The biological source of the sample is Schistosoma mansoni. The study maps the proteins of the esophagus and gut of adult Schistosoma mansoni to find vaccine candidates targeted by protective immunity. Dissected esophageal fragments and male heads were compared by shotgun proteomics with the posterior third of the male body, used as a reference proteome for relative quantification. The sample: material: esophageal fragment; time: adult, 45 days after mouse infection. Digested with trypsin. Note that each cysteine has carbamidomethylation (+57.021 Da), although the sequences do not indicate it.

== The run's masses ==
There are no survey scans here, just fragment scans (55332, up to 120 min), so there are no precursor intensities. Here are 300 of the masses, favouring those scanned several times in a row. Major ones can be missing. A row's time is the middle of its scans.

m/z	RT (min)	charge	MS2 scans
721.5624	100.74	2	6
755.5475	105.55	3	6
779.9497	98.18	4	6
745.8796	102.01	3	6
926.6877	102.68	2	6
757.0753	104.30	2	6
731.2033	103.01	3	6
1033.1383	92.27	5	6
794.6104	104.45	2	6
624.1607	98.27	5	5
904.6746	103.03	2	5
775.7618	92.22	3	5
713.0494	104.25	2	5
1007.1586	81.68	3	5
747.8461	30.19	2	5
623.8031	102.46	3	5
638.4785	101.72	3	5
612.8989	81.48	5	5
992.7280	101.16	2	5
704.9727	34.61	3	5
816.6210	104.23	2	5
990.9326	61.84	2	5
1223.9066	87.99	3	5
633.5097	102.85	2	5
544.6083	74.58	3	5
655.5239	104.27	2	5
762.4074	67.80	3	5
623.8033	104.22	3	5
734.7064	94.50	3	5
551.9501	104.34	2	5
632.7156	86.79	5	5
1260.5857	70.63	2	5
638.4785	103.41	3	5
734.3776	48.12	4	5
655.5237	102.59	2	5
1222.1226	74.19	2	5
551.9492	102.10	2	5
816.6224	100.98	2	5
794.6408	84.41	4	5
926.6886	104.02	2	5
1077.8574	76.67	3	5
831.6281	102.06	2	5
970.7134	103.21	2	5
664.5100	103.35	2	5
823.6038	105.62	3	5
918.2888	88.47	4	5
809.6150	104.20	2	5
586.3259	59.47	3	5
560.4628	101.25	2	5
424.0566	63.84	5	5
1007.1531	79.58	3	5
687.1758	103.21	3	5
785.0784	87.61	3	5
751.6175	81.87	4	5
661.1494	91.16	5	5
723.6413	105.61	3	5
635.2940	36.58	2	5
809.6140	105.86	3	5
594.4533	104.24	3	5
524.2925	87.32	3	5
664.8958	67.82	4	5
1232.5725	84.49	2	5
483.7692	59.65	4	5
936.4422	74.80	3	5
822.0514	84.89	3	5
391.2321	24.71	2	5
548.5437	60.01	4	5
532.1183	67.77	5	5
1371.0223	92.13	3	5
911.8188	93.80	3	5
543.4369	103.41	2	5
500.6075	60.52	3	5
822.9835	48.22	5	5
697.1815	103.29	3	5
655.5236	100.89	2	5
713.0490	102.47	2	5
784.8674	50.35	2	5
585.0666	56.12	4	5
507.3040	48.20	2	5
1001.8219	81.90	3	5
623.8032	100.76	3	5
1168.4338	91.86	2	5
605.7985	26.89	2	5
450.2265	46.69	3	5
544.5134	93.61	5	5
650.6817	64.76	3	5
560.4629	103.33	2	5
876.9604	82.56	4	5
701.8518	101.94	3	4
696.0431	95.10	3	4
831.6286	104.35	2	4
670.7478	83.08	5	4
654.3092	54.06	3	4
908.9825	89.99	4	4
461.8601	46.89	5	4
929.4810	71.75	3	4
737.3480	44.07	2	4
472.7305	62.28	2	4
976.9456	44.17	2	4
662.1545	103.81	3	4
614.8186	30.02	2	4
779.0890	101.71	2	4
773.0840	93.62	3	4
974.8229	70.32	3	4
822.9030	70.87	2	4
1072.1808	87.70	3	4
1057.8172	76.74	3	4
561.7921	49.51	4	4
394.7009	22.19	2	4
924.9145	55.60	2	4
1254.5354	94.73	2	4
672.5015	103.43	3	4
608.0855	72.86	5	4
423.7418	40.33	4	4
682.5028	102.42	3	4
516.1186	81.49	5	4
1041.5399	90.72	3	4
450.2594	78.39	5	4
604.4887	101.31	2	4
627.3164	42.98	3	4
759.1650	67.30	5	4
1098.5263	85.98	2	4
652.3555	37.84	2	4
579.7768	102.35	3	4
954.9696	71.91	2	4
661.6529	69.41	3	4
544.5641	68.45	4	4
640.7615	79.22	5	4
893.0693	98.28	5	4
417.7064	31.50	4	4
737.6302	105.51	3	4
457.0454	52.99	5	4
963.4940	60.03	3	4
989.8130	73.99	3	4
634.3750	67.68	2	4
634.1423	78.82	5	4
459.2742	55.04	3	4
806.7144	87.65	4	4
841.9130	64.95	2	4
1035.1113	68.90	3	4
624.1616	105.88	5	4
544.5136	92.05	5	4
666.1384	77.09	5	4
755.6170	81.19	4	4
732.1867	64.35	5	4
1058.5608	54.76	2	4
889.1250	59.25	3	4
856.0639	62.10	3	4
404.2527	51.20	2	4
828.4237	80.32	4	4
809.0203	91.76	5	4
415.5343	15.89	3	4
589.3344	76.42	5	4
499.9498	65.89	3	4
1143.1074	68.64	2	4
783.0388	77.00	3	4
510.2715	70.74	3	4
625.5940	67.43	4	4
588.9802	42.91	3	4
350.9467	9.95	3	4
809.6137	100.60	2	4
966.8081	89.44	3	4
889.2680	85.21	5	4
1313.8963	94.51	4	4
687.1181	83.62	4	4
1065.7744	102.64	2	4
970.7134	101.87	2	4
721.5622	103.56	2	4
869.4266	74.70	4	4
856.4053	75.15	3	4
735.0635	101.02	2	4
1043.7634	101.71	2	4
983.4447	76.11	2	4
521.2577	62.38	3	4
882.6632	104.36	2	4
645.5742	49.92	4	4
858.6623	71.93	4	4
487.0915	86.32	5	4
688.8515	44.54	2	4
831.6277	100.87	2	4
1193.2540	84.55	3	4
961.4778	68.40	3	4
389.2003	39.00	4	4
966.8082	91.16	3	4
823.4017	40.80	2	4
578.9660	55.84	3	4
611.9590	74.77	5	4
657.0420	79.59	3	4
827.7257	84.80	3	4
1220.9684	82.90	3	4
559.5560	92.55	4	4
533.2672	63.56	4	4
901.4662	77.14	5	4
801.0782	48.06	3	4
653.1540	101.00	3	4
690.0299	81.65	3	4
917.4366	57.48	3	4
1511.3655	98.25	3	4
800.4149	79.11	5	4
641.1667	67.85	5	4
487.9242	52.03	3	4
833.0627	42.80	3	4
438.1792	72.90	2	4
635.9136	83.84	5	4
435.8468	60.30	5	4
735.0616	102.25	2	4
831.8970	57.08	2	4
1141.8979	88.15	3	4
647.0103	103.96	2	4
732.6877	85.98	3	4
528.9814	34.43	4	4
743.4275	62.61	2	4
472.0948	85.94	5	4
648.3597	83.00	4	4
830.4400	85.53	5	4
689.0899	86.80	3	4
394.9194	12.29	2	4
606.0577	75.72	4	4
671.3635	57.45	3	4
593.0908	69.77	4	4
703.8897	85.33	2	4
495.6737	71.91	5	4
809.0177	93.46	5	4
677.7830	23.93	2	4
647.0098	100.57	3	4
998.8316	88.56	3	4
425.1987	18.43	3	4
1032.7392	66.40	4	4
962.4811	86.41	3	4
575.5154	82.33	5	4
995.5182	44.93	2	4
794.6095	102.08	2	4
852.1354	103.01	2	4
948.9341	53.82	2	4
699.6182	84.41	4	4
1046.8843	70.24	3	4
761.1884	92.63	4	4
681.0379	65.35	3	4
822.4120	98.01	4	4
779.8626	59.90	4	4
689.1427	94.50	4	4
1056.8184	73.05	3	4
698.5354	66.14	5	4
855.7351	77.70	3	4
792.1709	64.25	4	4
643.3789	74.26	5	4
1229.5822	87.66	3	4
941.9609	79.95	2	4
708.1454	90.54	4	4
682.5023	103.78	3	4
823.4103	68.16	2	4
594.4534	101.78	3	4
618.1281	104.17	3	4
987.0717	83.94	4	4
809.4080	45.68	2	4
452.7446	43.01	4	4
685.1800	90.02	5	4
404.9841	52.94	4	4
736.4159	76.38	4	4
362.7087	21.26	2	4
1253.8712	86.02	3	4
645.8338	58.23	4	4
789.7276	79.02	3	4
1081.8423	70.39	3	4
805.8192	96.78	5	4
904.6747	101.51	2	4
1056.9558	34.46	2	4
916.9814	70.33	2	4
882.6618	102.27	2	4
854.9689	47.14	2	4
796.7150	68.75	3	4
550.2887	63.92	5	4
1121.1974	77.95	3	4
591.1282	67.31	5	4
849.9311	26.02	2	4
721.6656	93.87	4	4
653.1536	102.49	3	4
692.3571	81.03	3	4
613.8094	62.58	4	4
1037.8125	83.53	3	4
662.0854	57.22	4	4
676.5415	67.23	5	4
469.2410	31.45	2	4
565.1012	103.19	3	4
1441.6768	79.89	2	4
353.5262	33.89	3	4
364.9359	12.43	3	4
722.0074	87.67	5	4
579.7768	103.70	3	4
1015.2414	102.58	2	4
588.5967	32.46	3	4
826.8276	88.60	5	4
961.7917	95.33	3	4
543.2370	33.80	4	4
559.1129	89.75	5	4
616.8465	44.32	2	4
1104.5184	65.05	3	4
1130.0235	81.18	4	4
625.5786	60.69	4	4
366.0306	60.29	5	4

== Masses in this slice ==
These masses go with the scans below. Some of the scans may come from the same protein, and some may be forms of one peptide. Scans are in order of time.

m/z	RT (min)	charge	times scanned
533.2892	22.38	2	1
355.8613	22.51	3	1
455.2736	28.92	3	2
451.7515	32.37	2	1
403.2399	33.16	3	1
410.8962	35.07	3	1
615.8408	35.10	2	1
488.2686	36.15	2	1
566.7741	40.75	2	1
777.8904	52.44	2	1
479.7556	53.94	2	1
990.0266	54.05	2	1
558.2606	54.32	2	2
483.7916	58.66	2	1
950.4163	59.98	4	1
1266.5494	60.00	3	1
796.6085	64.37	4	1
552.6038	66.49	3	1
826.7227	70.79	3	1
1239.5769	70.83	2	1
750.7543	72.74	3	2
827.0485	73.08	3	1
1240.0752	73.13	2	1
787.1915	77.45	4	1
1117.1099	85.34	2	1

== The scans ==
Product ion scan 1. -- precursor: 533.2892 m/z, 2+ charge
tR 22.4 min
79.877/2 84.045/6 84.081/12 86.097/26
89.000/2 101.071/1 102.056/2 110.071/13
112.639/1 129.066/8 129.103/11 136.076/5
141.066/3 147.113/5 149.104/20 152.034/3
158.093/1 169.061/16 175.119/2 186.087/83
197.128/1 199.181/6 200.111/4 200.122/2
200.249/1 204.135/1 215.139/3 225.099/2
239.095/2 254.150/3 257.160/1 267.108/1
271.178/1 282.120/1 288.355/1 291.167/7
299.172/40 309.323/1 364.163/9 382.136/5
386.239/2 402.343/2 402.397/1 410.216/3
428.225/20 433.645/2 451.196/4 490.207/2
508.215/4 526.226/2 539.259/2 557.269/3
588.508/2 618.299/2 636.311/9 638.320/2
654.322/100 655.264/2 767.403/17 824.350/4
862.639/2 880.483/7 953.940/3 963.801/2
Candidate peptides:
1. GQLIPEHSGK (confidence 99%)
Protein: Basement membrane-specific heparan sulfate proteoglycan core protein (A0A5K4F322)
Ion assignments: imm. E-H2O 84.045; imm. K-NH3 84.081; imm. L/I 86.097; imm. Q 101.071; imm. E 102.056; imm. H 110.071; y1-H2O+ 129.103; y1+ 147.113; a2+ 158.093; b2-NH3+ 169.061; b2+ 186.087; y2+ 204.135; internal HS 225.099; internal EH 267.108; a3+ 271.178; internal HSG 282.120; y3+ 291.167; b3+ 299.172; internal PEH 364.163; y4-H2O+ 410.216; y4+ 428.225; internal PEHS 451.196; internal PEHSG 508.215; y5-H2O+ 539.259; y5+ 557.269; y6-H2O+ 636.311; y6+ 654.322; y7+ 767.403; y8+ 880.483

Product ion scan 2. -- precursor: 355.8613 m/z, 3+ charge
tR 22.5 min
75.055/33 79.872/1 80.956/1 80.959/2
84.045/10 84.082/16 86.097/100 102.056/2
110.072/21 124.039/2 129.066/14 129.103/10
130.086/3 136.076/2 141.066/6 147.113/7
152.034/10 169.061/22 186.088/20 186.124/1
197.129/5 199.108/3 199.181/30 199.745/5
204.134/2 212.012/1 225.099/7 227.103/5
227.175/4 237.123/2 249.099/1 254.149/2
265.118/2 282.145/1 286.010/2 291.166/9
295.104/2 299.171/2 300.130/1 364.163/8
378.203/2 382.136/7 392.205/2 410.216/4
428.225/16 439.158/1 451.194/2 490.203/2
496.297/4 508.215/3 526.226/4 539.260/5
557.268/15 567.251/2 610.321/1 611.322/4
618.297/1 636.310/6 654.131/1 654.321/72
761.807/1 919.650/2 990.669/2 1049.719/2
Same neutral mass as scan 1, in a different charge state and at about the same time. Recurring here: scan 1's b2+, b3+, y1+, y2+, y3+, y4+, y5+ and y6+.
Candidate peptides:
1. GQLIPEHSGK (confidence 99%)
Protein: Basement membrane-specific heparan sulfate proteoglycan core protein (A0A5K4F322)
Ion assignments: imm. E-H2O 84.045; imm. K-NH3 84.082; imm. L/I 86.097; imm. E 102.056; imm. H 110.072; y1-H2O+ 129.103; y1-NH3+ 130.086; y1+ 147.113; b2-NH3+ 169.061; b2+ 186.088; y2-H2O+ 186.124; internal PE-CO 199.108; internal LI-CO 199.181; y2+ 204.134; internal HS 225.099; internal PE 227.103; internal LI 227.175; b3-NH3+ 282.145; y3+ 291.166; b3+ 299.171; internal PEH 364.163; y4-H2O+ 410.216; y4+ 428.225; internal PEHS 451.194; internal PEHSG 508.215; y5-H2O+ 539.260; y5+ 557.268; y6-H2O+ 636.310; y6+ 654.321

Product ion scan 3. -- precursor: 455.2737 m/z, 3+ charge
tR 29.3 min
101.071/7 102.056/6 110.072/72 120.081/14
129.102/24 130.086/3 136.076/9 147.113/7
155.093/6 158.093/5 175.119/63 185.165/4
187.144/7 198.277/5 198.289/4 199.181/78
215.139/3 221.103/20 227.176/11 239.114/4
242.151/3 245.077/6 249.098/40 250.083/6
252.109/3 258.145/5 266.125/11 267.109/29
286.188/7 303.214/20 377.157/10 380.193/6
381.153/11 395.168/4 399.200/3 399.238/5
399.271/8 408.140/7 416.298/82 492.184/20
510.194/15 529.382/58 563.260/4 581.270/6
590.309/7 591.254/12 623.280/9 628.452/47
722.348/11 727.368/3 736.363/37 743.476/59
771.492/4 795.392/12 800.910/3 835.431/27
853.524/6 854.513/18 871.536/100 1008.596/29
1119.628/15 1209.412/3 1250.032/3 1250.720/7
Candidate peptides:
1. LIEHQDVIIKR (confidence 99%)
Protein: Basement membrane-specific heparan sulfate proteoglycan core protein (A0A5K4F322)
Ion assignments: imm. Q 101.071; imm. E 102.056; imm. H 110.072; y1-NH3+ 158.093; y1+ 175.119; a2+ 199.181; b2+ 227.176; internal EH-CO 239.114; internal EH-H2O 249.098; internal HQ 266.125; internal EH 267.109; y2-NH3+ 286.188; y2+ 303.214; internal EHQ-H2O 377.157; internal IEH 380.193; internal HQD 381.153; internal EHQ 395.168; y3-NH3+ 399.271; y3+ 416.298; internal EHQD 510.194; y4+ 529.382; y5+ 628.452; b6+ 736.363; y6+ 743.476; b7+ 835.431; y7-H2O+ 853.524; y7-NH3+ 854.513; y7+ 871.536; y8+ 1008.596; y9-H2O+ 1119.628; y10+ 1250.720

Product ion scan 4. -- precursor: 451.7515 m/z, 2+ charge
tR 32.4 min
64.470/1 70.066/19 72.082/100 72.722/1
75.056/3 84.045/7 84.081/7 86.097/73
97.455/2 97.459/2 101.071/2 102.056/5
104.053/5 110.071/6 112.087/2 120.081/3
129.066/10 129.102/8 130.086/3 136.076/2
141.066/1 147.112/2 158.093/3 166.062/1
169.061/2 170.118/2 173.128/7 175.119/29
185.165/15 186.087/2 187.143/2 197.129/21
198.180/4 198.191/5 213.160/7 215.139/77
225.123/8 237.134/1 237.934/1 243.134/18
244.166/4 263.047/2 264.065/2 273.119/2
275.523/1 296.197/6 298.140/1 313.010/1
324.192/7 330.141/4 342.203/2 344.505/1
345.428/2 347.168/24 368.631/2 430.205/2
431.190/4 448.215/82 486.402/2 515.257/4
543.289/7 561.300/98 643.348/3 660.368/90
Candidate peptides:
1. EIVLTGDR (confidence 99%)
Protein: Basement membrane-specific heparan sulfate proteoglycan core protein (A0A5K4F322)
Ion assignments: imm. V 72.082; imm. E-H2O 84.045; imm. L/I 86.097; a1+ 102.056; imm. R-NH3 112.087; y1-NH3+ 158.093; y1+ 175.119; internal IV-CO 185.165; internal IV 213.160; a2+ 215.139; b2-H2O+ 225.123; b2+ 243.134; y2-NH3+ 273.119; b3-H2O+ 324.192; y3-NH3+ 330.141; b3+ 342.203; y3+ 347.168; y4-H2O+ 430.205; y4-NH3+ 431.190; y4+ 448.215; y5-H2O+ 543.289; y5+ 561.300; y6+ 660.368

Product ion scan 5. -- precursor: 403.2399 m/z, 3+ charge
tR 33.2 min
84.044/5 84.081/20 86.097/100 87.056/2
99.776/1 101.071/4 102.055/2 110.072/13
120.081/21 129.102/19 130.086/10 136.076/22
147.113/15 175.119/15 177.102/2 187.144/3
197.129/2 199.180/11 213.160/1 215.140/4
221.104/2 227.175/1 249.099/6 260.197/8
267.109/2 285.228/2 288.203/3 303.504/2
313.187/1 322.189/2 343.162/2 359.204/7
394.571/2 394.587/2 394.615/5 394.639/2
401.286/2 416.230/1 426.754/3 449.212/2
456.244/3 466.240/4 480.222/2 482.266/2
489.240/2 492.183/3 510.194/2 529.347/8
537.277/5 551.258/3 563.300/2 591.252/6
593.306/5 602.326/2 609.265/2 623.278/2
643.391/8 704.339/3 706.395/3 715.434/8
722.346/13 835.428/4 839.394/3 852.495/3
Relative to scan 3, this peptide measures about 156.10 Da lighter. Shared peaks include scan 3's b2+ and b7+. Shifted by that mass: scan 3's y2+ to 147.113 (y1+ here), y3+ to 260.197 (y2+ here), y7+ to 715.434 (y6+ here), y8+ to 852.495 (y7+ here).
Candidate peptides:
1. LIEHQDVIIK (confidence 99%)
Protein: Basement membrane-specific heparan sulfate proteoglycan core protein (A0A5K4F322)
Ion assignments: imm. E-H2O 84.044; imm. K-NH3 84.081; imm. L/I 86.097; imm. Q 101.071; imm. E 102.055; imm. H 110.072; y1-H2O+ 129.102; y1-NH3+ 130.086; y1+ 147.113; y3++ 187.144; a2+ 199.180; internal VI 213.160; b2+ 227.175; internal EH-H2O 249.099; y2+ 260.197; internal EH 267.109; internal QDV 343.162; y7++ 426.754; internal QDVI 456.244; internal HQDV 480.222; y8-H2O++ 482.266; internal EHQD 510.194; y6+ 715.434; b7+ 835.428; y7+ 852.495

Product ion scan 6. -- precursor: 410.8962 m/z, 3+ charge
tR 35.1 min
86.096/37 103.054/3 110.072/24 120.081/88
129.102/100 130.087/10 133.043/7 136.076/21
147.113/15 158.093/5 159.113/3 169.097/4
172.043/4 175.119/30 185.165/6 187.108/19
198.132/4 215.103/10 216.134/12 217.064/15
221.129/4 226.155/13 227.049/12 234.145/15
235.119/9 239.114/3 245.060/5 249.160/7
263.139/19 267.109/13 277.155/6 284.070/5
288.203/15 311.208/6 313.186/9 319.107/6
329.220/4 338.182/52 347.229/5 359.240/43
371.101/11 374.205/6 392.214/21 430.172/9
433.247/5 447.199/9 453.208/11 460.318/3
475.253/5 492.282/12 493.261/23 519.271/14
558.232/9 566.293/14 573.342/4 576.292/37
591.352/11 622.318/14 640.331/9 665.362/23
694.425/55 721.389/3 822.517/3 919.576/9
Candidate peptides:
1. SKLYVFTGTSK (confidence 99%)
Protein: Basement membrane-specific heparan sulfate proteoglycan core protein (A0A5K4F322)
Ion assignments: imm. L/I 86.096; imm. F 120.081; y1-H2O+ 129.102; y1-NH3+ 130.087; imm. Y 136.076; y1+ 147.113; b2+ 216.134; y2+ 234.145; b3-H2O+ 311.208; b3+ 329.220; y4-H2O+ 374.205; y4+ 392.214; b4-NH3+ 475.253; b4+ 492.282; y5+ 493.261; b5-H2O+ 573.342; b5+ 591.352; y6-H2O+ 622.318; y6+ 640.331; b6-NH3+ 721.389
Probable co-eluting peptide: VDVPKPHISIK (3+, m/z 411.58): b2+ 215.103; y3+ 347.229; y6+ 694.425; y7+ 822.517; y8+ 919.576

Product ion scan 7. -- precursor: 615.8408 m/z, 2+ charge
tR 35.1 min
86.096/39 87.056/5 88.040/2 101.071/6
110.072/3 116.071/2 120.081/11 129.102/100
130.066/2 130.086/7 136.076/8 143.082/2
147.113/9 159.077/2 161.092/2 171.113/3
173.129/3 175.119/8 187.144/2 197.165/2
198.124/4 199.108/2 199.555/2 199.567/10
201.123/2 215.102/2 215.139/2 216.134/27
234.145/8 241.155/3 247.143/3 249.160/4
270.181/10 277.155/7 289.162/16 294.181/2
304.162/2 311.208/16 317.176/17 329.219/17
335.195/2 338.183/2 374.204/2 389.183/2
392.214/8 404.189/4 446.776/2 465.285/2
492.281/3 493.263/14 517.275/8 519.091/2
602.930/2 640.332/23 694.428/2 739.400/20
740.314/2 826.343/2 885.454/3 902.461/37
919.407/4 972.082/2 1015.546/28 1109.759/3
The same neutral mass as scan 6, in a different charge state and at about the same time. Shared peaks include that scan's b2+, b3+, b4+, y1+, y2+, y4+, y5+ and y6+.
Candidate peptides:
1. SKLYVFTGTSK (confidence 99%)
Protein: Basement membrane-specific heparan sulfate proteoglycan core protein (A0A5K4F322)
Ion assignments: imm. L/I 86.096; imm. F 120.081; y1-H2O+ 129.102; y1-NH3+ 130.086; imm. Y 136.076; y1+ 147.113; internal TG 159.077; b2-H2O+ 198.124; b2-NH3+ 199.108; b2+ 216.134; y2+ 234.145; internal VF 247.143; internal LY-CO 249.160; internal LY 277.155; b3-H2O+ 311.208; b3+ 329.219; y3+ 335.195; y4-H2O+ 374.204; y4+ 392.214; b4+ 492.281; y5+ 493.263; y6+ 640.332; y7+ 739.400; y8+ 902.461; y9+ 1015.546

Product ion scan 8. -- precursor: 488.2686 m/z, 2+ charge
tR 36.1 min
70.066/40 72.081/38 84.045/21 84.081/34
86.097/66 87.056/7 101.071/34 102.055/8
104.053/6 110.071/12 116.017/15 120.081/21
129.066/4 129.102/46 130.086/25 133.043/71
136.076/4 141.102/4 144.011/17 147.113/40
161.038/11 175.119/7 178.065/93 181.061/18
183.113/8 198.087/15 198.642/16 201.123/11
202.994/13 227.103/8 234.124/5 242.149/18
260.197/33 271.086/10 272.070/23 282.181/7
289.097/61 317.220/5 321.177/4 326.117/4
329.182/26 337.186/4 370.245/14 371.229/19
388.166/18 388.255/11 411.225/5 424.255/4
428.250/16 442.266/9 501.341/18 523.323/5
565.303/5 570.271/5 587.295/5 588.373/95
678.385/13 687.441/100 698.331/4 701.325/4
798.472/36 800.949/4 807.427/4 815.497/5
Candidate peptides:
1. CQVSLQLK (confidence 99%)
Protein: Basement membrane-specific heparan sulfate proteoglycan core protein (A0A5K4F322)
Ion assignments: imm. V 72.081; imm. Q-NH3 84.045; imm. K-NH3 84.081; imm. L/I 86.097; imm. Q 101.071; y1-H2O+ 129.102; y1-NH3+ 130.086; a1+ 133.043; y1+ 147.113; internal SL-H2O 183.113; internal SL 201.123; internal LQ 242.149; y2+ 260.197; b2-H2O+ 271.086; b2-NH3+ 272.070; b2+ 289.097; internal SLQ 329.182; y3-H2O+ 370.245; y3-NH3+ 371.229; b3+ 388.166; y3+ 388.255; internal QVSL 428.250; internal SLQL 442.266; y4+ 501.341; b5-H2O+ 570.271; y5+ 588.373; y6+ 687.441; b6-H2O+ 698.331; y7-NH3+ 798.472; y7+ 815.497

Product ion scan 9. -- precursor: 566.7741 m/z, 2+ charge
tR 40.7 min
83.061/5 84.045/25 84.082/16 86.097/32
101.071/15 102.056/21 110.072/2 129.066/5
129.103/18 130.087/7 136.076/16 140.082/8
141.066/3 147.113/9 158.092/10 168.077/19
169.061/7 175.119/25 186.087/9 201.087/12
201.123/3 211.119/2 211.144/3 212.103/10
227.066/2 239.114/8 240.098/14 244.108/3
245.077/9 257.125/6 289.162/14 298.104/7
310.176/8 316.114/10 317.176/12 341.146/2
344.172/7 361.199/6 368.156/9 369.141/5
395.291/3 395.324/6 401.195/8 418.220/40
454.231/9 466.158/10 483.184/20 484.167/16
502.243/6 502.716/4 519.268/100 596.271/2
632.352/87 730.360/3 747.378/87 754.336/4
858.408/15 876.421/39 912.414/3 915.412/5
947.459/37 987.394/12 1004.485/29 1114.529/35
Candidate peptides:
1. QGAEDITGWR (confidence 99%)
Protein: Basement membrane-specific heparan sulfate proteoglycan core protein (A0A5K4F322)
Ion assignments: imm. E-H2O 84.045; imm. L/I 86.097; a1+ 101.071; imm. E 102.056; internal GA 129.066; a2+ 158.092; b2-H2O+ 168.077; b2-NH3+ 169.061; y1+ 175.119; b2+ 186.087; internal AE 201.087; internal ED-H2O 227.066; b3-H2O+ 239.114; b3-NH3+ 240.098; internal GW 244.108; internal ED 245.077; b3+ 257.125; internal AED-H2O 298.104; internal AED 316.114; y2-NH3+ 344.172; y2+ 361.199; b4-H2O+ 368.156; b4-NH3+ 369.141; y3-NH3+ 401.195; y3+ 418.220; b5-H2O+ 483.184; b5-NH3+ 484.167; y4-NH3+ 502.243; y4+ 519.268; b6-H2O+ 596.271; y5+ 632.352; y6+ 747.378; b8-H2O+ 754.336; y7-H2O+ 858.408; y7+ 876.421; y8+ 947.459; y9+ 1004.485

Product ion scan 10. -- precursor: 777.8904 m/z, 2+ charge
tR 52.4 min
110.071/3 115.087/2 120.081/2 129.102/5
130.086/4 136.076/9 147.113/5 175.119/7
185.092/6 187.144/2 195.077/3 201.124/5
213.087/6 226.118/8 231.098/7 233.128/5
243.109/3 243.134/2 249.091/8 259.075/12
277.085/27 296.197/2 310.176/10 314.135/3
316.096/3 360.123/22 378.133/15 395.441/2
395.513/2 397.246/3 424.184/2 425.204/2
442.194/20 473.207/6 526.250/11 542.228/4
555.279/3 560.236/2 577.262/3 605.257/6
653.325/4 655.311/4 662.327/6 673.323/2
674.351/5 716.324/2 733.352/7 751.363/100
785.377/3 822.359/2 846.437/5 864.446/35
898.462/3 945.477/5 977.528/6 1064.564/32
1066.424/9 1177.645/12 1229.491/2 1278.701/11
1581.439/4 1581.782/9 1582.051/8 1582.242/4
Candidate peptides:
1. M[+15.9949]ETLSILPQTDYK (confidence 99%)
Protein: Basement membrane-specific heparan sulfate proteoglycan core protein (A0A5K4F322)
Ion assignments: y1-H2O+ 129.102; y1-NH3+ 130.086; imm. Y 136.076; y1+ 147.113; internal LS 201.124; b2-CH4SO+ 213.087; internal PQ 226.118; internal ET 231.098; a2+ 249.091; b2-H2O+ 259.075; b2+ 277.085; y2+ 310.176; b3-CH4SO+ 314.135; b3-H2O+ 360.123; b3+ 378.133; y3+ 425.204; internal PQTD 442.194; b4-H2O+ 473.207; y4+ 526.250; b5-H2O+ 560.236; internal PQTDY 605.257; b6-H2O+ 673.323; y6-H2O+ 733.352; y6+ 751.363; y7-H2O+ 846.437; y7+ 864.446; y8+ 977.528; y9+ 1064.564; y10+ 1177.645; y11+ 1278.701

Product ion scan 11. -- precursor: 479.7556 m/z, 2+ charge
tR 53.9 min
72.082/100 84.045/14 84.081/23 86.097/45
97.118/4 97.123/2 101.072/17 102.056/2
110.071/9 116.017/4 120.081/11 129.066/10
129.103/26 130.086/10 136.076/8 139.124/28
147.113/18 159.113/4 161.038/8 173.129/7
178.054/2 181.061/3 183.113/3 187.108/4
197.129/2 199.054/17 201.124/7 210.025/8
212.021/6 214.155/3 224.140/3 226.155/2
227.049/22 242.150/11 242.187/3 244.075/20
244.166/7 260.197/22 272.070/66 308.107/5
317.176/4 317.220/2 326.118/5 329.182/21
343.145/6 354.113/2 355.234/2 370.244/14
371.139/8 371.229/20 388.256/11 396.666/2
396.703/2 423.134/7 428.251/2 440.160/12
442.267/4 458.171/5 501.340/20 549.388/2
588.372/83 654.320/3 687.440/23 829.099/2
Against scan 8, the neutral mass is about 17.03 Da lighter. Recurring here: that scan's y1+, y2+, y3+, y4+, y5+ and y6+. Shifted by that mass: scan 8's b2+ to 272.070, b3+ to 371.139.
Candidate peptides:
1. CQ[-17.0265]VSLQLK (confidence 90%)
Protein: Basement membrane-specific heparan sulfate proteoglycan core protein (A0A5K4F322)
Ion assignments: imm. V 72.082; imm. Q-NH3 84.045; imm. K-NH3 84.081; imm. L/I 86.097; imm. Q 101.072; y1-H2O+ 129.103; y1-NH3+ 130.086; y1+ 147.113; internal VS-CO 159.113; internal SL-CO 173.129; internal SL-H2O 183.113; internal VS 187.108; internal SL 201.124; internal LQ-CO 214.155; internal LQ 242.150; y2-H2O+ 242.187; a2+ 244.075; y2+ 260.197; b2+ 272.070; internal SLQ 329.182; a3+ 343.145; b3-NH3+ 354.113; internal LQL 355.234; y3-H2O+ 370.244; b3+ 371.139; y3-NH3+ 371.229; y3+ 388.256; internal VSLQ 428.251; b4-H2O+ 440.160; internal SLQL 442.267; b4+ 458.171; y4+ 501.340; y5+ 588.372; y6+ 687.440

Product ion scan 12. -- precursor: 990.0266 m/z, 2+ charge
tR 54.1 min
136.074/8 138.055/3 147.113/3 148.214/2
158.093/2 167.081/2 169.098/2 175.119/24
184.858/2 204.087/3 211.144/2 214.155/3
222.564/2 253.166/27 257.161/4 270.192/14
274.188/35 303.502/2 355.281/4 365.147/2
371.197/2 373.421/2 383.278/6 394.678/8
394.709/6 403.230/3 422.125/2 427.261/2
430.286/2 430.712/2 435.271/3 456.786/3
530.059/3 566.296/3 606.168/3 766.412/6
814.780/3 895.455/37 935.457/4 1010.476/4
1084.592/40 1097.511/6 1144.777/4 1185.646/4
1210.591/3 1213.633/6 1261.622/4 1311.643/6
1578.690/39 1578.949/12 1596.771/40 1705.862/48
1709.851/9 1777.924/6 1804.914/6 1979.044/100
Candidate peptides:
1. LRLPSTTLSDESIYEVR (confidence 99%)
Protein: Basement membrane-specific heparan sulfate proteoglycan core protein (A0A5K4F322)
Ion assignments: imm. Y 136.074; y1-NH3+ 158.093; y1+ 175.119; internal LP 211.144; b2-NH3+ 253.166; y2-NH3+ 257.161; b2+ 270.192; y2+ 274.188; a3+ 355.281; b3+ 383.278; y3+ 403.230; y4+ 566.296; y6+ 766.412; y7+ 895.455; y8+ 1010.476; b10+ 1084.592; y9+ 1097.511; a11+ 1185.646; y10+ 1210.591; b11+ 1213.633; y11+ 1311.643; y14+ 1596.771; b15+ 1705.862; y15+ 1709.851; b16+ 1804.914; precursor+ 1979.044

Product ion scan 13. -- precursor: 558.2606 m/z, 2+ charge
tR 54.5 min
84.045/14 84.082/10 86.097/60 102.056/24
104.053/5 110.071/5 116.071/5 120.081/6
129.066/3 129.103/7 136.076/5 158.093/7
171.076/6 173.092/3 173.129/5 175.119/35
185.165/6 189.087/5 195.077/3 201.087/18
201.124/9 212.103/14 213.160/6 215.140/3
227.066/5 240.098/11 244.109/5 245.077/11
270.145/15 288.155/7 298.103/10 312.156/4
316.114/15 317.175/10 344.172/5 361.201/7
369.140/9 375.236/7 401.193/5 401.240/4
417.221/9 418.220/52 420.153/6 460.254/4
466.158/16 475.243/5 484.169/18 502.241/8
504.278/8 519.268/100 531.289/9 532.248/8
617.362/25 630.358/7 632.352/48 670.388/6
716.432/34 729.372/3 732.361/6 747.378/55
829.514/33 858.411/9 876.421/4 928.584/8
Against scan 9, the neutral mass is about 17.03 Da lighter. Shared peaks include that scan's y1+, y2+, y3+, y4+, y5+, y6+ and y7+. Moved by the same mass: that scan's b3+ to 240.098.
Candidate peptides:
1. [-17.0265]-QGAEDITGWR (confidence 99%)
Protein: Basement membrane-specific heparan sulfate proteoglycan core protein (A0A5K4F322)
Ion assignments: a1+ 84.045; imm. L/I 86.097; imm. E 102.056; internal GA 129.066; y1-NH3+ 158.093; internal AE-CO 173.092; y1+ 175.119; internal AE 201.087; a3+ 212.103; internal IT 215.140; internal ED-H2O 227.066; b3+ 240.098; internal GW 244.109; internal ED 245.077; internal AED-H2O 298.103; internal AED 316.114; y2-NH3+ 344.172; y2+ 361.201; b4+ 369.140; y3-NH3+ 401.193; y3+ 418.220; b5-H2O+ 466.158; b5+ 484.169; y4-NH3+ 502.241; y4+ 519.268; y5+ 632.352; y6-H2O+ 729.372; y6+ 747.378; y7-H2O+ 858.411; y7+ 876.421
Probable co-eluting peptide: STVLVLESLR (2+, m/z 558.84): b2+ 189.087; b3+ 288.155; y3+ 375.236; b4+ 401.240; y4+ 504.278; y5+ 617.362; y6+ 716.432; y7+ 829.514; y8+ 928.584

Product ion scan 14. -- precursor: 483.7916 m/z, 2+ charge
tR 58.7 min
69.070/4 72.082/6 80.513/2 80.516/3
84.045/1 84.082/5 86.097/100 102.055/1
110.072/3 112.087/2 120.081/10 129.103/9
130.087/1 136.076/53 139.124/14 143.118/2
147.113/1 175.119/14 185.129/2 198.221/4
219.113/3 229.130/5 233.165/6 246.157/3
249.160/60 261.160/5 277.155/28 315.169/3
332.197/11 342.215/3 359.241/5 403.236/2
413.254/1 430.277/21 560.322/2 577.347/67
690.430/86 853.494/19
Candidate peptides:
1. IYIFAIAR (confidence 99%)
Protein: Basement membrane-specific heparan sulfate proteoglycan core protein (A0A5K4F322)
Ion assignments: imm. L/I 86.097; imm. R-NH3 112.087; imm. F 120.081; imm. Y 136.076; y1+ 175.119; internal AI 185.129; internal FA 219.113; y2-NH3+ 229.130; internal IF-CO 233.165; y2+ 246.157; a2+ 249.160; internal IF 261.160; b2+ 277.155; internal IFA 332.197; y3-NH3+ 342.215; y3+ 359.241; internal FAIA 403.236; y4-NH3+ 413.254; y4+ 430.277; y5-NH3+ 560.322; y5+ 577.347; y6+ 690.430; y7+ 853.494

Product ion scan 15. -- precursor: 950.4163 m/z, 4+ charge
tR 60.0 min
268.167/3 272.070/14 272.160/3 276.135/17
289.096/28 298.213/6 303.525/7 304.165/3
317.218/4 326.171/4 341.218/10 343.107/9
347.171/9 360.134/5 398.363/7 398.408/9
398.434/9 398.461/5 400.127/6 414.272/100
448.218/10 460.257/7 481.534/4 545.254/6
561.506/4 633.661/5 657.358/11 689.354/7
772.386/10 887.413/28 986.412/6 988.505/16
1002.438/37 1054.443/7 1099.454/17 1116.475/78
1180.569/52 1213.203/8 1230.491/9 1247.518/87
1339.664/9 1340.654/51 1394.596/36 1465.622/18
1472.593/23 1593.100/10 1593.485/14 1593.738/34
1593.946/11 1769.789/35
Candidate peptides:
1. IAISSDAYTFRDDNAEFQCQAFMNDDDNEPVAK isolated at M+1 (confidence 90%)
Protein: Basement membrane-specific heparan sulfate proteoglycan core protein (A0A5K4F322)
Ion assignments: internal PVA 268.167; y5++ 272.160; internal FQ 276.135; internal QC 289.096; b3+ 298.213; y3+ 317.218; internal EPV 326.171; internal QAF 347.171; internal CQA 360.134; y4+ 414.272; y6+ 657.358; y7+ 772.386; y8+ 887.413; y9+ 1002.438; y10-NH3+ 1099.454; y10+ 1116.475; y11-NH3+ 1230.491; y11+ 1247.518; b12+ 1340.654; y12+ 1394.596; y13+ 1465.622; b16+ 1769.789

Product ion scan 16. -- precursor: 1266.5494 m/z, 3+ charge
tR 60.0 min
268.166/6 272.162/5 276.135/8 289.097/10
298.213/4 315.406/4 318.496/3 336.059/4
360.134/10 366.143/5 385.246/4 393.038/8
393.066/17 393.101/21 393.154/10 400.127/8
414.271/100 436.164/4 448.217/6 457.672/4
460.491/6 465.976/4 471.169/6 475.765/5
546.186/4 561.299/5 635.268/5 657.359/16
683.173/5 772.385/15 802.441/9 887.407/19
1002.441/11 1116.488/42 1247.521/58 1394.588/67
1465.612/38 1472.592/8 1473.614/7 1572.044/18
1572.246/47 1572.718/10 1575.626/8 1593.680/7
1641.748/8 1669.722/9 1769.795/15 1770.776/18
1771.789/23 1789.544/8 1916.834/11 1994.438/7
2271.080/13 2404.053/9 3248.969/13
Candidate peptides:
1. IAISSDAYTFRDDNAEFQCQAFMNDDDNEPVAK (confidence 90%)
Protein: Basement membrane-specific heparan sulfate proteoglycan core protein (A0A5K4F322)
Ion assignments: internal PVA 268.166; y5++ 272.162; internal FQ 276.135; internal QC 289.097; b3+ 298.213; internal CQA 360.134; b4+ 385.246; y4+ 414.271; internal FQC 436.164; y6+ 657.359; y7+ 772.385; y8+ 887.407; y9+ 1002.441; y10+ 1116.488; y11+ 1247.521; y12+ 1394.588; y13+ 1465.612; y14+ 1593.680; b16+ 1769.795; b21+ 2404.053

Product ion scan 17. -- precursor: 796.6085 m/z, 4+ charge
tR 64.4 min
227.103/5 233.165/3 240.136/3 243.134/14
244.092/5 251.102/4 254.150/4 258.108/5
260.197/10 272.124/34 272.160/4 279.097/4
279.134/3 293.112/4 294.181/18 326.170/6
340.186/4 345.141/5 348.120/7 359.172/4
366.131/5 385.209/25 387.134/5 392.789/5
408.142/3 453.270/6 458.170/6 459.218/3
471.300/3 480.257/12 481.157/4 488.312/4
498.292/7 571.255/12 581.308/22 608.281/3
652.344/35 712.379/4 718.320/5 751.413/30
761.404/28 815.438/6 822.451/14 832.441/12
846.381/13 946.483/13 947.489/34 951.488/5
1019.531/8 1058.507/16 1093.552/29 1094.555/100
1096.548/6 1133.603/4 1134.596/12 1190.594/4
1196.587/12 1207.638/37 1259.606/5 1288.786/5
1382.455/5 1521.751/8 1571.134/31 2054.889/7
Candidate peptides:
1. DSYDSTQDYELGCKPEVTSGEAVATWFK (confidence 90%)
Protein: Basement membrane-specific heparan sulfate proteoglycan core protein (A0A5K4F322)
Ion assignments: internal VAT-H2O 254.150; internal GEA 258.108; internal VAT 272.160; y2+ 294.181; internal PEV 326.170; internal TQD 345.141; b3-H2O+ 348.120; internal ATW 359.172; b3+ 366.131; internal DYE 408.142; y3+ 480.257; b4+ 481.157; y4+ 581.308; y5+ 652.344; y6+ 751.413; y7+ 822.451; y8+ 951.488; y11+ 1196.587; y14+ 1521.751
Probable co-eluting peptide: AAELLFNAGSELDLK (2+, m/z 795.92): y2+ 260.197; b3+ 272.124; b4+ 385.209; b5+ 498.292; y7+ 761.404; y8+ 832.441; y9+ 946.483; y10+ 1093.552

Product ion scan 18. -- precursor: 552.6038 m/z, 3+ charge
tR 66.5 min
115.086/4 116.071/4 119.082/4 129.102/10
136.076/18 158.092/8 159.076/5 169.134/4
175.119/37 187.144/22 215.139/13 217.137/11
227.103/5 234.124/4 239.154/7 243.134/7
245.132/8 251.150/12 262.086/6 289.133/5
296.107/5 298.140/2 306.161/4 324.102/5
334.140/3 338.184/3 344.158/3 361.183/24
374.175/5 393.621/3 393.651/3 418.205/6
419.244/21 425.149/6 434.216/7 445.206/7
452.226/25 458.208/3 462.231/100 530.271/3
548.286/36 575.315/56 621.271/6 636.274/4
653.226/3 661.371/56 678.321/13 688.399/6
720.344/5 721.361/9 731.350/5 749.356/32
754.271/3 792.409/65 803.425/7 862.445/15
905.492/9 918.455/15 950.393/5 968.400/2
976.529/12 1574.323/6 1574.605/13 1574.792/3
Candidate peptides:
1. TLTCYVDDLITGER (confidence 99%)
Protein: Basement membrane-specific heparan sulfate proteoglycan core protein (A0A5K4F322)
Ion assignments: imm. Y 136.076; y1-NH3+ 158.092; internal TG 159.076; y1+ 175.119; a2+ 187.144; b2+ 215.139; internal TC 262.086; internal CY-CO 296.107; internal CY 324.102; y3-NH3+ 344.158; y3+ 361.183; internal TCY 425.149; y4-NH3+ 445.206; b4-H2O+ 458.208; y4+ 462.231; y5+ 575.315; b5-H2O+ 621.271; y6+ 688.399; b6-H2O+ 720.344; y7+ 803.425; y8+ 918.455; b8-H2O+ 950.393; b8+ 968.400
Probable co-eluting peptide: IHSNPEAIMLELMR (3+, m/z 551.95): b2+ 251.150; y2+ 306.161; b3+ 338.184; y3+ 419.244; b4+ 452.226; y4+ 548.286; y5+ 661.371; b6+ 678.321; b7+ 749.356; y6+ 792.409; b8+ 862.445; y7+ 905.492; y8+ 976.529

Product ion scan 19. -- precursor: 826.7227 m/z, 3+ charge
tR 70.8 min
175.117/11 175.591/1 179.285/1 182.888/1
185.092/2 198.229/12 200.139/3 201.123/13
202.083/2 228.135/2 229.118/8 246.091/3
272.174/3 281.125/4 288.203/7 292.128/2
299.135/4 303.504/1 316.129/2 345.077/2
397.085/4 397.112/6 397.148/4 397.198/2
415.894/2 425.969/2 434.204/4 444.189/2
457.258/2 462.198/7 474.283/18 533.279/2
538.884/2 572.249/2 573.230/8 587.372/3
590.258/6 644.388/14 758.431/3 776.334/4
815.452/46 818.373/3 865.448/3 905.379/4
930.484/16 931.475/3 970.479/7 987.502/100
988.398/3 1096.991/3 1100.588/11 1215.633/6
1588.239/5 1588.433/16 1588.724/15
Candidate peptides:
1. VEPSNYQWEMNLGDGNGIWIR (confidence 99%)
Protein: Basement membrane-specific heparan sulfate proteoglycan core protein (A0A5K4F322)
Ion assignments: y1+ 175.117; internal PS 185.092; internal NL-CO 200.139; a2+ 201.123; internal SN 202.083; internal NL 228.135; b2+ 229.118; internal MN 246.091; internal PSN-H2O 281.125; y2+ 288.203; internal YQ 292.128; internal PSN 299.135; internal WE 316.129; internal QWE 444.189; y3-NH3+ 457.258; internal PSNY 462.198; y3+ 474.283; y4+ 587.372; internal PSNYQ 590.258; y5+ 644.388; y6+ 758.431; internal PSNYQW 776.334; y7+ 815.452; b7+ 818.373; y8+ 930.484; y9-NH3+ 970.479; y9+ 987.502; y10+ 1100.588

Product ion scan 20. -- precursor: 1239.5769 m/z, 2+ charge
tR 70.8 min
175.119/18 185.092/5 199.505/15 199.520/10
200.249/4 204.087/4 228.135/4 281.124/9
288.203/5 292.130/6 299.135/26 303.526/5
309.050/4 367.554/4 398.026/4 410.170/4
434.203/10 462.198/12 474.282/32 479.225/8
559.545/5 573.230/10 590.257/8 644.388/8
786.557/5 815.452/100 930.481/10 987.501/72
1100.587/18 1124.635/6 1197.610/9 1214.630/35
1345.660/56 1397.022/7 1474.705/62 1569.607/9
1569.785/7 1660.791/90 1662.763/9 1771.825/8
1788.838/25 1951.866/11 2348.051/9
Same neutral mass as scan 19, at another charge and at about the same time. Shared peaks include scan 19's y1+, y2+, y3+, y5+, y7+, y8+, y9+ and y10+.
Candidate peptides:
1. VEPSNYQWEMNLGDGNGIWIR (confidence 99%)
Protein: Basement membrane-specific heparan sulfate proteoglycan core protein (A0A5K4F322)
Ion assignments: y1+ 175.119; internal PS 185.092; internal NL 228.135; internal PSN-H2O 281.124; y2+ 288.203; internal YQ 292.130; internal PSN 299.135; internal PSNY 462.198; y3+ 474.282; internal PSNYQ 590.257; y5+ 644.388; y7+ 815.452; y8+ 930.481; y9+ 987.501; y10+ 1100.587; y11-NH3+ 1197.610; y11+ 1214.630; y12+ 1345.660; y13+ 1474.705; y14+ 1660.791; y15-NH3+ 1771.825; y15+ 1788.838

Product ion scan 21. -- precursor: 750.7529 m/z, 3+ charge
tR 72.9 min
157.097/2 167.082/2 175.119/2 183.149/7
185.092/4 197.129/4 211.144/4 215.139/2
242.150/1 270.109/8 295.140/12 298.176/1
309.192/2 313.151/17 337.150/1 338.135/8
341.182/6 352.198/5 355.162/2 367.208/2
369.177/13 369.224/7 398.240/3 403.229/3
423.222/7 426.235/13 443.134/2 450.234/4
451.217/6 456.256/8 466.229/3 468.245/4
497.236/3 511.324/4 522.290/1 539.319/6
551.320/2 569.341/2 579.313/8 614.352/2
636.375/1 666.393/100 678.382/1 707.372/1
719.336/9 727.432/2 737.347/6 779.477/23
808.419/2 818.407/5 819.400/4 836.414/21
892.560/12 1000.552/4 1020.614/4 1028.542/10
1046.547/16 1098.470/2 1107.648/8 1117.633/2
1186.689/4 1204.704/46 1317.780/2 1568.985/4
Candidate peptides:
1. QPEIPGDVPIPSQLLPISPPR (confidence 99%)
Protein: Basement membrane-specific heparan sulfate proteoglycan core protein (A0A5K4F322)
Ion assignments: internal PS-CO 157.097; internal PS-H2O 167.082; y1+ 175.119; internal IP-CO 183.149; internal PS 185.092; internal VP 197.129; internal IP 211.144; internal QL 242.150; internal PGD 270.109; internal PSQ-H2O 295.140; internal IPS 298.176; internal PSQ 313.151; b3-H2O+ 337.150; b3-NH3+ 338.135; y3-NH3+ 352.198; b3+ 355.162; internal PGDV 369.177; y3+ 369.224; internal IPSQ 426.235; b4-H2O+ 450.234; b4-NH3+ 451.217; y4+ 456.256; internal PGDVP 466.229; b4+ 468.245; internal PSQLL 539.319; y5+ 569.341; internal PGDVPI 579.313; internal PIPSQL 636.375; y6+ 666.393; b7-H2O+ 719.336; b7+ 737.347; y7+ 779.477; a8+ 808.419; b8-H2O+ 818.407; b8+ 836.414; y8+ 892.560; y9+ 1020.614; b10-H2O+ 1028.542; b10+ 1046.547; y10+ 1107.648; y11-H2O+ 1186.689; y11+ 1204.704; y12+ 1317.780

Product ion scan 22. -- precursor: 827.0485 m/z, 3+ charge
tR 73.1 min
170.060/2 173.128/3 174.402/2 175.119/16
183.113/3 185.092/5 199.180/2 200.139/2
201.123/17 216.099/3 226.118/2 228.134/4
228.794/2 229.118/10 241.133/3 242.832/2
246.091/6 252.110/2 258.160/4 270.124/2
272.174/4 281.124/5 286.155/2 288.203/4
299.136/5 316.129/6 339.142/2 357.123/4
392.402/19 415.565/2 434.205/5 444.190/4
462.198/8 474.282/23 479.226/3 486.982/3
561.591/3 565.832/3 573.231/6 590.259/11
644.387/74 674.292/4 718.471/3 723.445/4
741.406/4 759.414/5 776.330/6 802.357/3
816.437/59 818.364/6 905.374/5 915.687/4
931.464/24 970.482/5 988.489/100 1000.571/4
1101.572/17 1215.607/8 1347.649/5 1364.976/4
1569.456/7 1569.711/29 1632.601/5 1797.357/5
Against scan 19, this peptide measures about 0.98 Da heavier. Recurring here: that scan's b2+, b7+, y1+, y2+, y3+ and y5+. Shifted by that mass: that scan's y6+ to 759.414, y7+ to 816.437, y8+ to 931.464, y9+ to 988.489, y10+ to 1101.572.
Candidate peptides:
1. VEPSNYQWEMNLGDGN[+0.9840]GIWIR (confidence 99%)
Protein: Basement membrane-specific heparan sulfate proteoglycan core protein (A0A5K4F322)
Ion assignments: y1+ 175.119; internal PS 185.092; internal NL-CO 200.139; a2+ 201.123; internal NL 228.134; b2+ 229.118; internal MN 246.091; internal PSN-H2O 281.124; y2+ 288.203; internal PSN 299.136; internal WE 316.129; internal QWE 444.190; internal PSNY 462.198; y3+ 474.282; internal PSNYQ 590.259; y5+ 644.387; y6+ 759.414; y7+ 816.437; b7+ 818.364; y8+ 931.464; y9-H2O+ 970.482; y9+ 988.489; y10+ 1101.572; y11+ 1215.607

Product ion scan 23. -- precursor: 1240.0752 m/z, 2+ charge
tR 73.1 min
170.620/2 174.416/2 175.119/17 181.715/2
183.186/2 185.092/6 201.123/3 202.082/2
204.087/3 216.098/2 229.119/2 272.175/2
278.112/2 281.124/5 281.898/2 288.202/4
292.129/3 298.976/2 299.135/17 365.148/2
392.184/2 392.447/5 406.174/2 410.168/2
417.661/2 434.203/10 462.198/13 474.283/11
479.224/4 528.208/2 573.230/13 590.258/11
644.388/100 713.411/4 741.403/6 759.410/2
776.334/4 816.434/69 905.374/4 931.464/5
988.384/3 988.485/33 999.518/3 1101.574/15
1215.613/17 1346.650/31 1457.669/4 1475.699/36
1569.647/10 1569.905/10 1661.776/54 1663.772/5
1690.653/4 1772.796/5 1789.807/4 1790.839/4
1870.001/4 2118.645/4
The same neutral mass as scan 22, at another charge and at about the same time. Recurring here: scan 22's y3+, y5+, y6+, y7+, y8+, y9+, y10+ and y11+.
Candidate peptides:
1. VEPSNYQWEMNLGDGN[+0.9840]GIWIR (confidence 99%)
Protein: Basement membrane-specific heparan sulfate proteoglycan core protein (A0A5K4F322)
Ion assignments: y1+ 175.119; internal PS 185.092; a2+ 201.123; internal SN 202.082; b2+ 229.119; internal NY 278.112; internal PSN-H2O 281.124; y2+ 288.202; internal YQ 292.129; internal PSN 299.135; internal SNY 365.148; internal NYQ 406.174; internal PSNY 462.198; y3+ 474.283; internal PSNYQ 590.258; y5+ 644.388; y6+ 759.410; internal PSNYQW 776.334; y7+ 816.434; y8+ 931.464; y9+ 988.485; y10+ 1101.574; y11+ 1215.613; y12+ 1346.650; y13+ 1475.699; y14+ 1661.776; y15-NH3+ 1772.796

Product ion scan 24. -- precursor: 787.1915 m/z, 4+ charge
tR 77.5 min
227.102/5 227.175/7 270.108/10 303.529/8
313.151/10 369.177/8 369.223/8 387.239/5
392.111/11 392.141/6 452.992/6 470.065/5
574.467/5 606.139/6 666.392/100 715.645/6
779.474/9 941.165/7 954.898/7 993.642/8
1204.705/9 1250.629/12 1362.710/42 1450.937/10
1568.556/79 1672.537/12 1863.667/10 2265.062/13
Candidate peptides:
1. LIWYYRQPEIPGDVPIPSQLLPISPPR isolated at M+1 (confidence 60%)
2. another sequence or form (confidence 40%)
Protein: Basement membrane-specific heparan sulfate proteoglycan core protein (A0A5K4F322), if the peptide is right
Ion assignments: internal PE 227.102; b2+ 227.175; internal PGD 270.108; internal PSQ 313.151; internal PGDV 369.177; y3+ 369.223; y6+ 666.392; y7+ 779.474; y11+ 1204.705; b10+ 1362.710

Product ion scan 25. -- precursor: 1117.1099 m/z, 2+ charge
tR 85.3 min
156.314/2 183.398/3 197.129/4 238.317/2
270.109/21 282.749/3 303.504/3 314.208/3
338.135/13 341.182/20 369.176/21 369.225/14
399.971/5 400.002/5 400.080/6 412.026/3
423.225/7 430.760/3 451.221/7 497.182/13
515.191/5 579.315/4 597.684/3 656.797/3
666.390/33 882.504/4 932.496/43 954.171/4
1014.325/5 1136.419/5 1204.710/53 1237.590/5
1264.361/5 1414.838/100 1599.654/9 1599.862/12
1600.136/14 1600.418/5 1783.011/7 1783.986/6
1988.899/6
Against scan 21, the neutral mass is about 17.03 Da lighter. Recurring here: that scan's y3+, y6+ and y11+. Moved by the same mass: that scan's b3+ to 338.135, b4+ to 451.221.
Candidate peptides:
1. [-17.0265]-QPEIPGDVPIPSQLLPISPPR (confidence 90%)
Protein: Basement membrane-specific heparan sulfate proteoglycan core protein (A0A5K4F322)
Ion assignments: internal VP 197.129; internal PGD 270.109; b3+ 338.135; internal PGDV 369.176; y3+ 369.225; a4+ 423.225; b4+ 451.221; internal PGDVPI 579.315; y6+ 666.390; y11+ 1204.710; y13+ 1414.838; y17+ 1783.011

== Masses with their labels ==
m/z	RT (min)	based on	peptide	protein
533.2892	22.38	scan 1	GQLIPEHSGK	Basement membrane-specific heparan sulfate proteoglycan core protein (A0A5K4F322)
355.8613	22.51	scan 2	GQLIPEHSGK	Basement membrane-specific heparan sulfate proteoglycan core protein (A0A5K4F322)
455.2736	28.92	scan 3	LIEHQDVIIKR	Basement membrane-specific heparan sulfate proteoglycan core protein (A0A5K4F322)
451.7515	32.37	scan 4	EIVLTGDR	Basement membrane-specific heparan sulfate proteoglycan core protein (A0A5K4F322)
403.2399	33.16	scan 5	LIEHQDVIIK	Basement membrane-specific heparan sulfate proteoglycan core protein (A0A5K4F322)
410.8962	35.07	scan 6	SKLYVFTGTSK	Basement membrane-specific heparan sulfate proteoglycan core protein (A0A5K4F322)
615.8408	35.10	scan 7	SKLYVFTGTSK	Basement membrane-specific heparan sulfate proteoglycan core protein (A0A5K4F322)
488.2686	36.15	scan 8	CQVSLQLK	Basement membrane-specific heparan sulfate proteoglycan core protein (A0A5K4F322)
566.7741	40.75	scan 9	QGAEDITGWR	Basement membrane-specific heparan sulfate proteoglycan core protein (A0A5K4F322)
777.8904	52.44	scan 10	M[+15.9949]ETLSILPQTDYK	Basement membrane-specific heparan sulfate proteoglycan core protein (A0A5K4F322)
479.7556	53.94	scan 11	CQ[-17.0265]VSLQLK	Basement membrane-specific heparan sulfate proteoglycan core protein (A0A5K4F322)
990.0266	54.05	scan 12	LRLPSTTLSDESIYEVR	Basement membrane-specific heparan sulfate proteoglycan core protein (A0A5K4F322)
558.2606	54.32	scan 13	[-17.0265]-QGAEDITGWR	Basement membrane-specific heparan sulfate proteoglycan core protein (A0A5K4F322)
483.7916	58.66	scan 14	IYIFAIAR	Basement membrane-specific heparan sulfate proteoglycan core protein (A0A5K4F322)
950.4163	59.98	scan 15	IAISSDAYTFRDDNAEFQCQAFMNDDDNEPVAK isolated at M+1	Basement membrane-specific heparan sulfate proteoglycan core protein (A0A5K4F322)
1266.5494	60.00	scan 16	IAISSDAYTFRDDNAEFQCQAFMNDDDNEPVAK	Basement membrane-specific heparan sulfate proteoglycan core protein (A0A5K4F322)
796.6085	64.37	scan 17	DSYDSTQDYELGCKPEVTSGEAVATWFK	Basement membrane-specific heparan sulfate proteoglycan core protein (A0A5K4F322)
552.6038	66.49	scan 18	TLTCYVDDLITGER	Basement membrane-specific heparan sulfate proteoglycan core protein (A0A5K4F322)
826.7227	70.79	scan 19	VEPSNYQWEMNLGDGNGIWIR	Basement membrane-specific heparan sulfate proteoglycan core protein (A0A5K4F322)
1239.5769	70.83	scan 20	VEPSNYQWEMNLGDGNGIWIR	Basement membrane-specific heparan sulfate proteoglycan core protein (A0A5K4F322)
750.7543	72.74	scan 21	QPEIPGDVPIPSQLLPISPPR	Basement membrane-specific heparan sulfate proteoglycan core protein (A0A5K4F322)
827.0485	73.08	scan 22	VEPSNYQWEMNLGDGN[+0.9840]GIWIR	Basement membrane-specific heparan sulfate proteoglycan core protein (A0A5K4F322)
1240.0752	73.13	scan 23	VEPSNYQWEMNLGDGN[+0.9840]GIWIR	Basement membrane-specific heparan sulfate proteoglycan core protein (A0A5K4F322)
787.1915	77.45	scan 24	LIWYYRQPEIPGDVPIPSQLLPISPPR isolated at M+1 (uncertain)	Basement membrane-specific heparan sulfate proteoglycan core protein (A0A5K4F322), if the peptide is right
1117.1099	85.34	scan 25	[-17.0265]-QPEIPGDVPIPSQLLPISPPR	Basement membrane-specific heparan sulfate proteoglycan core protein (A0A5K4F322)

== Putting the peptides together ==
- Scans 1, 2, 3, 4, 5, 6, 7, 8, 9, 10, 11, 12, 13, 14, 15, 16, 17, 18, 19, 20, 21, 22, 23 and 25: 15 peptides of Basement membrane-specific heparan sulfate proteoglycan core protein (A0A5K4F322). These scans cover residues 6375-6441, 6464-6509, 6515-6524, 6533-6549, 6598-6625, 6636-6643, 6661-6668, 6674-6684 and 6748-6765 of its 6807 residues. Scan 24 may belong here too.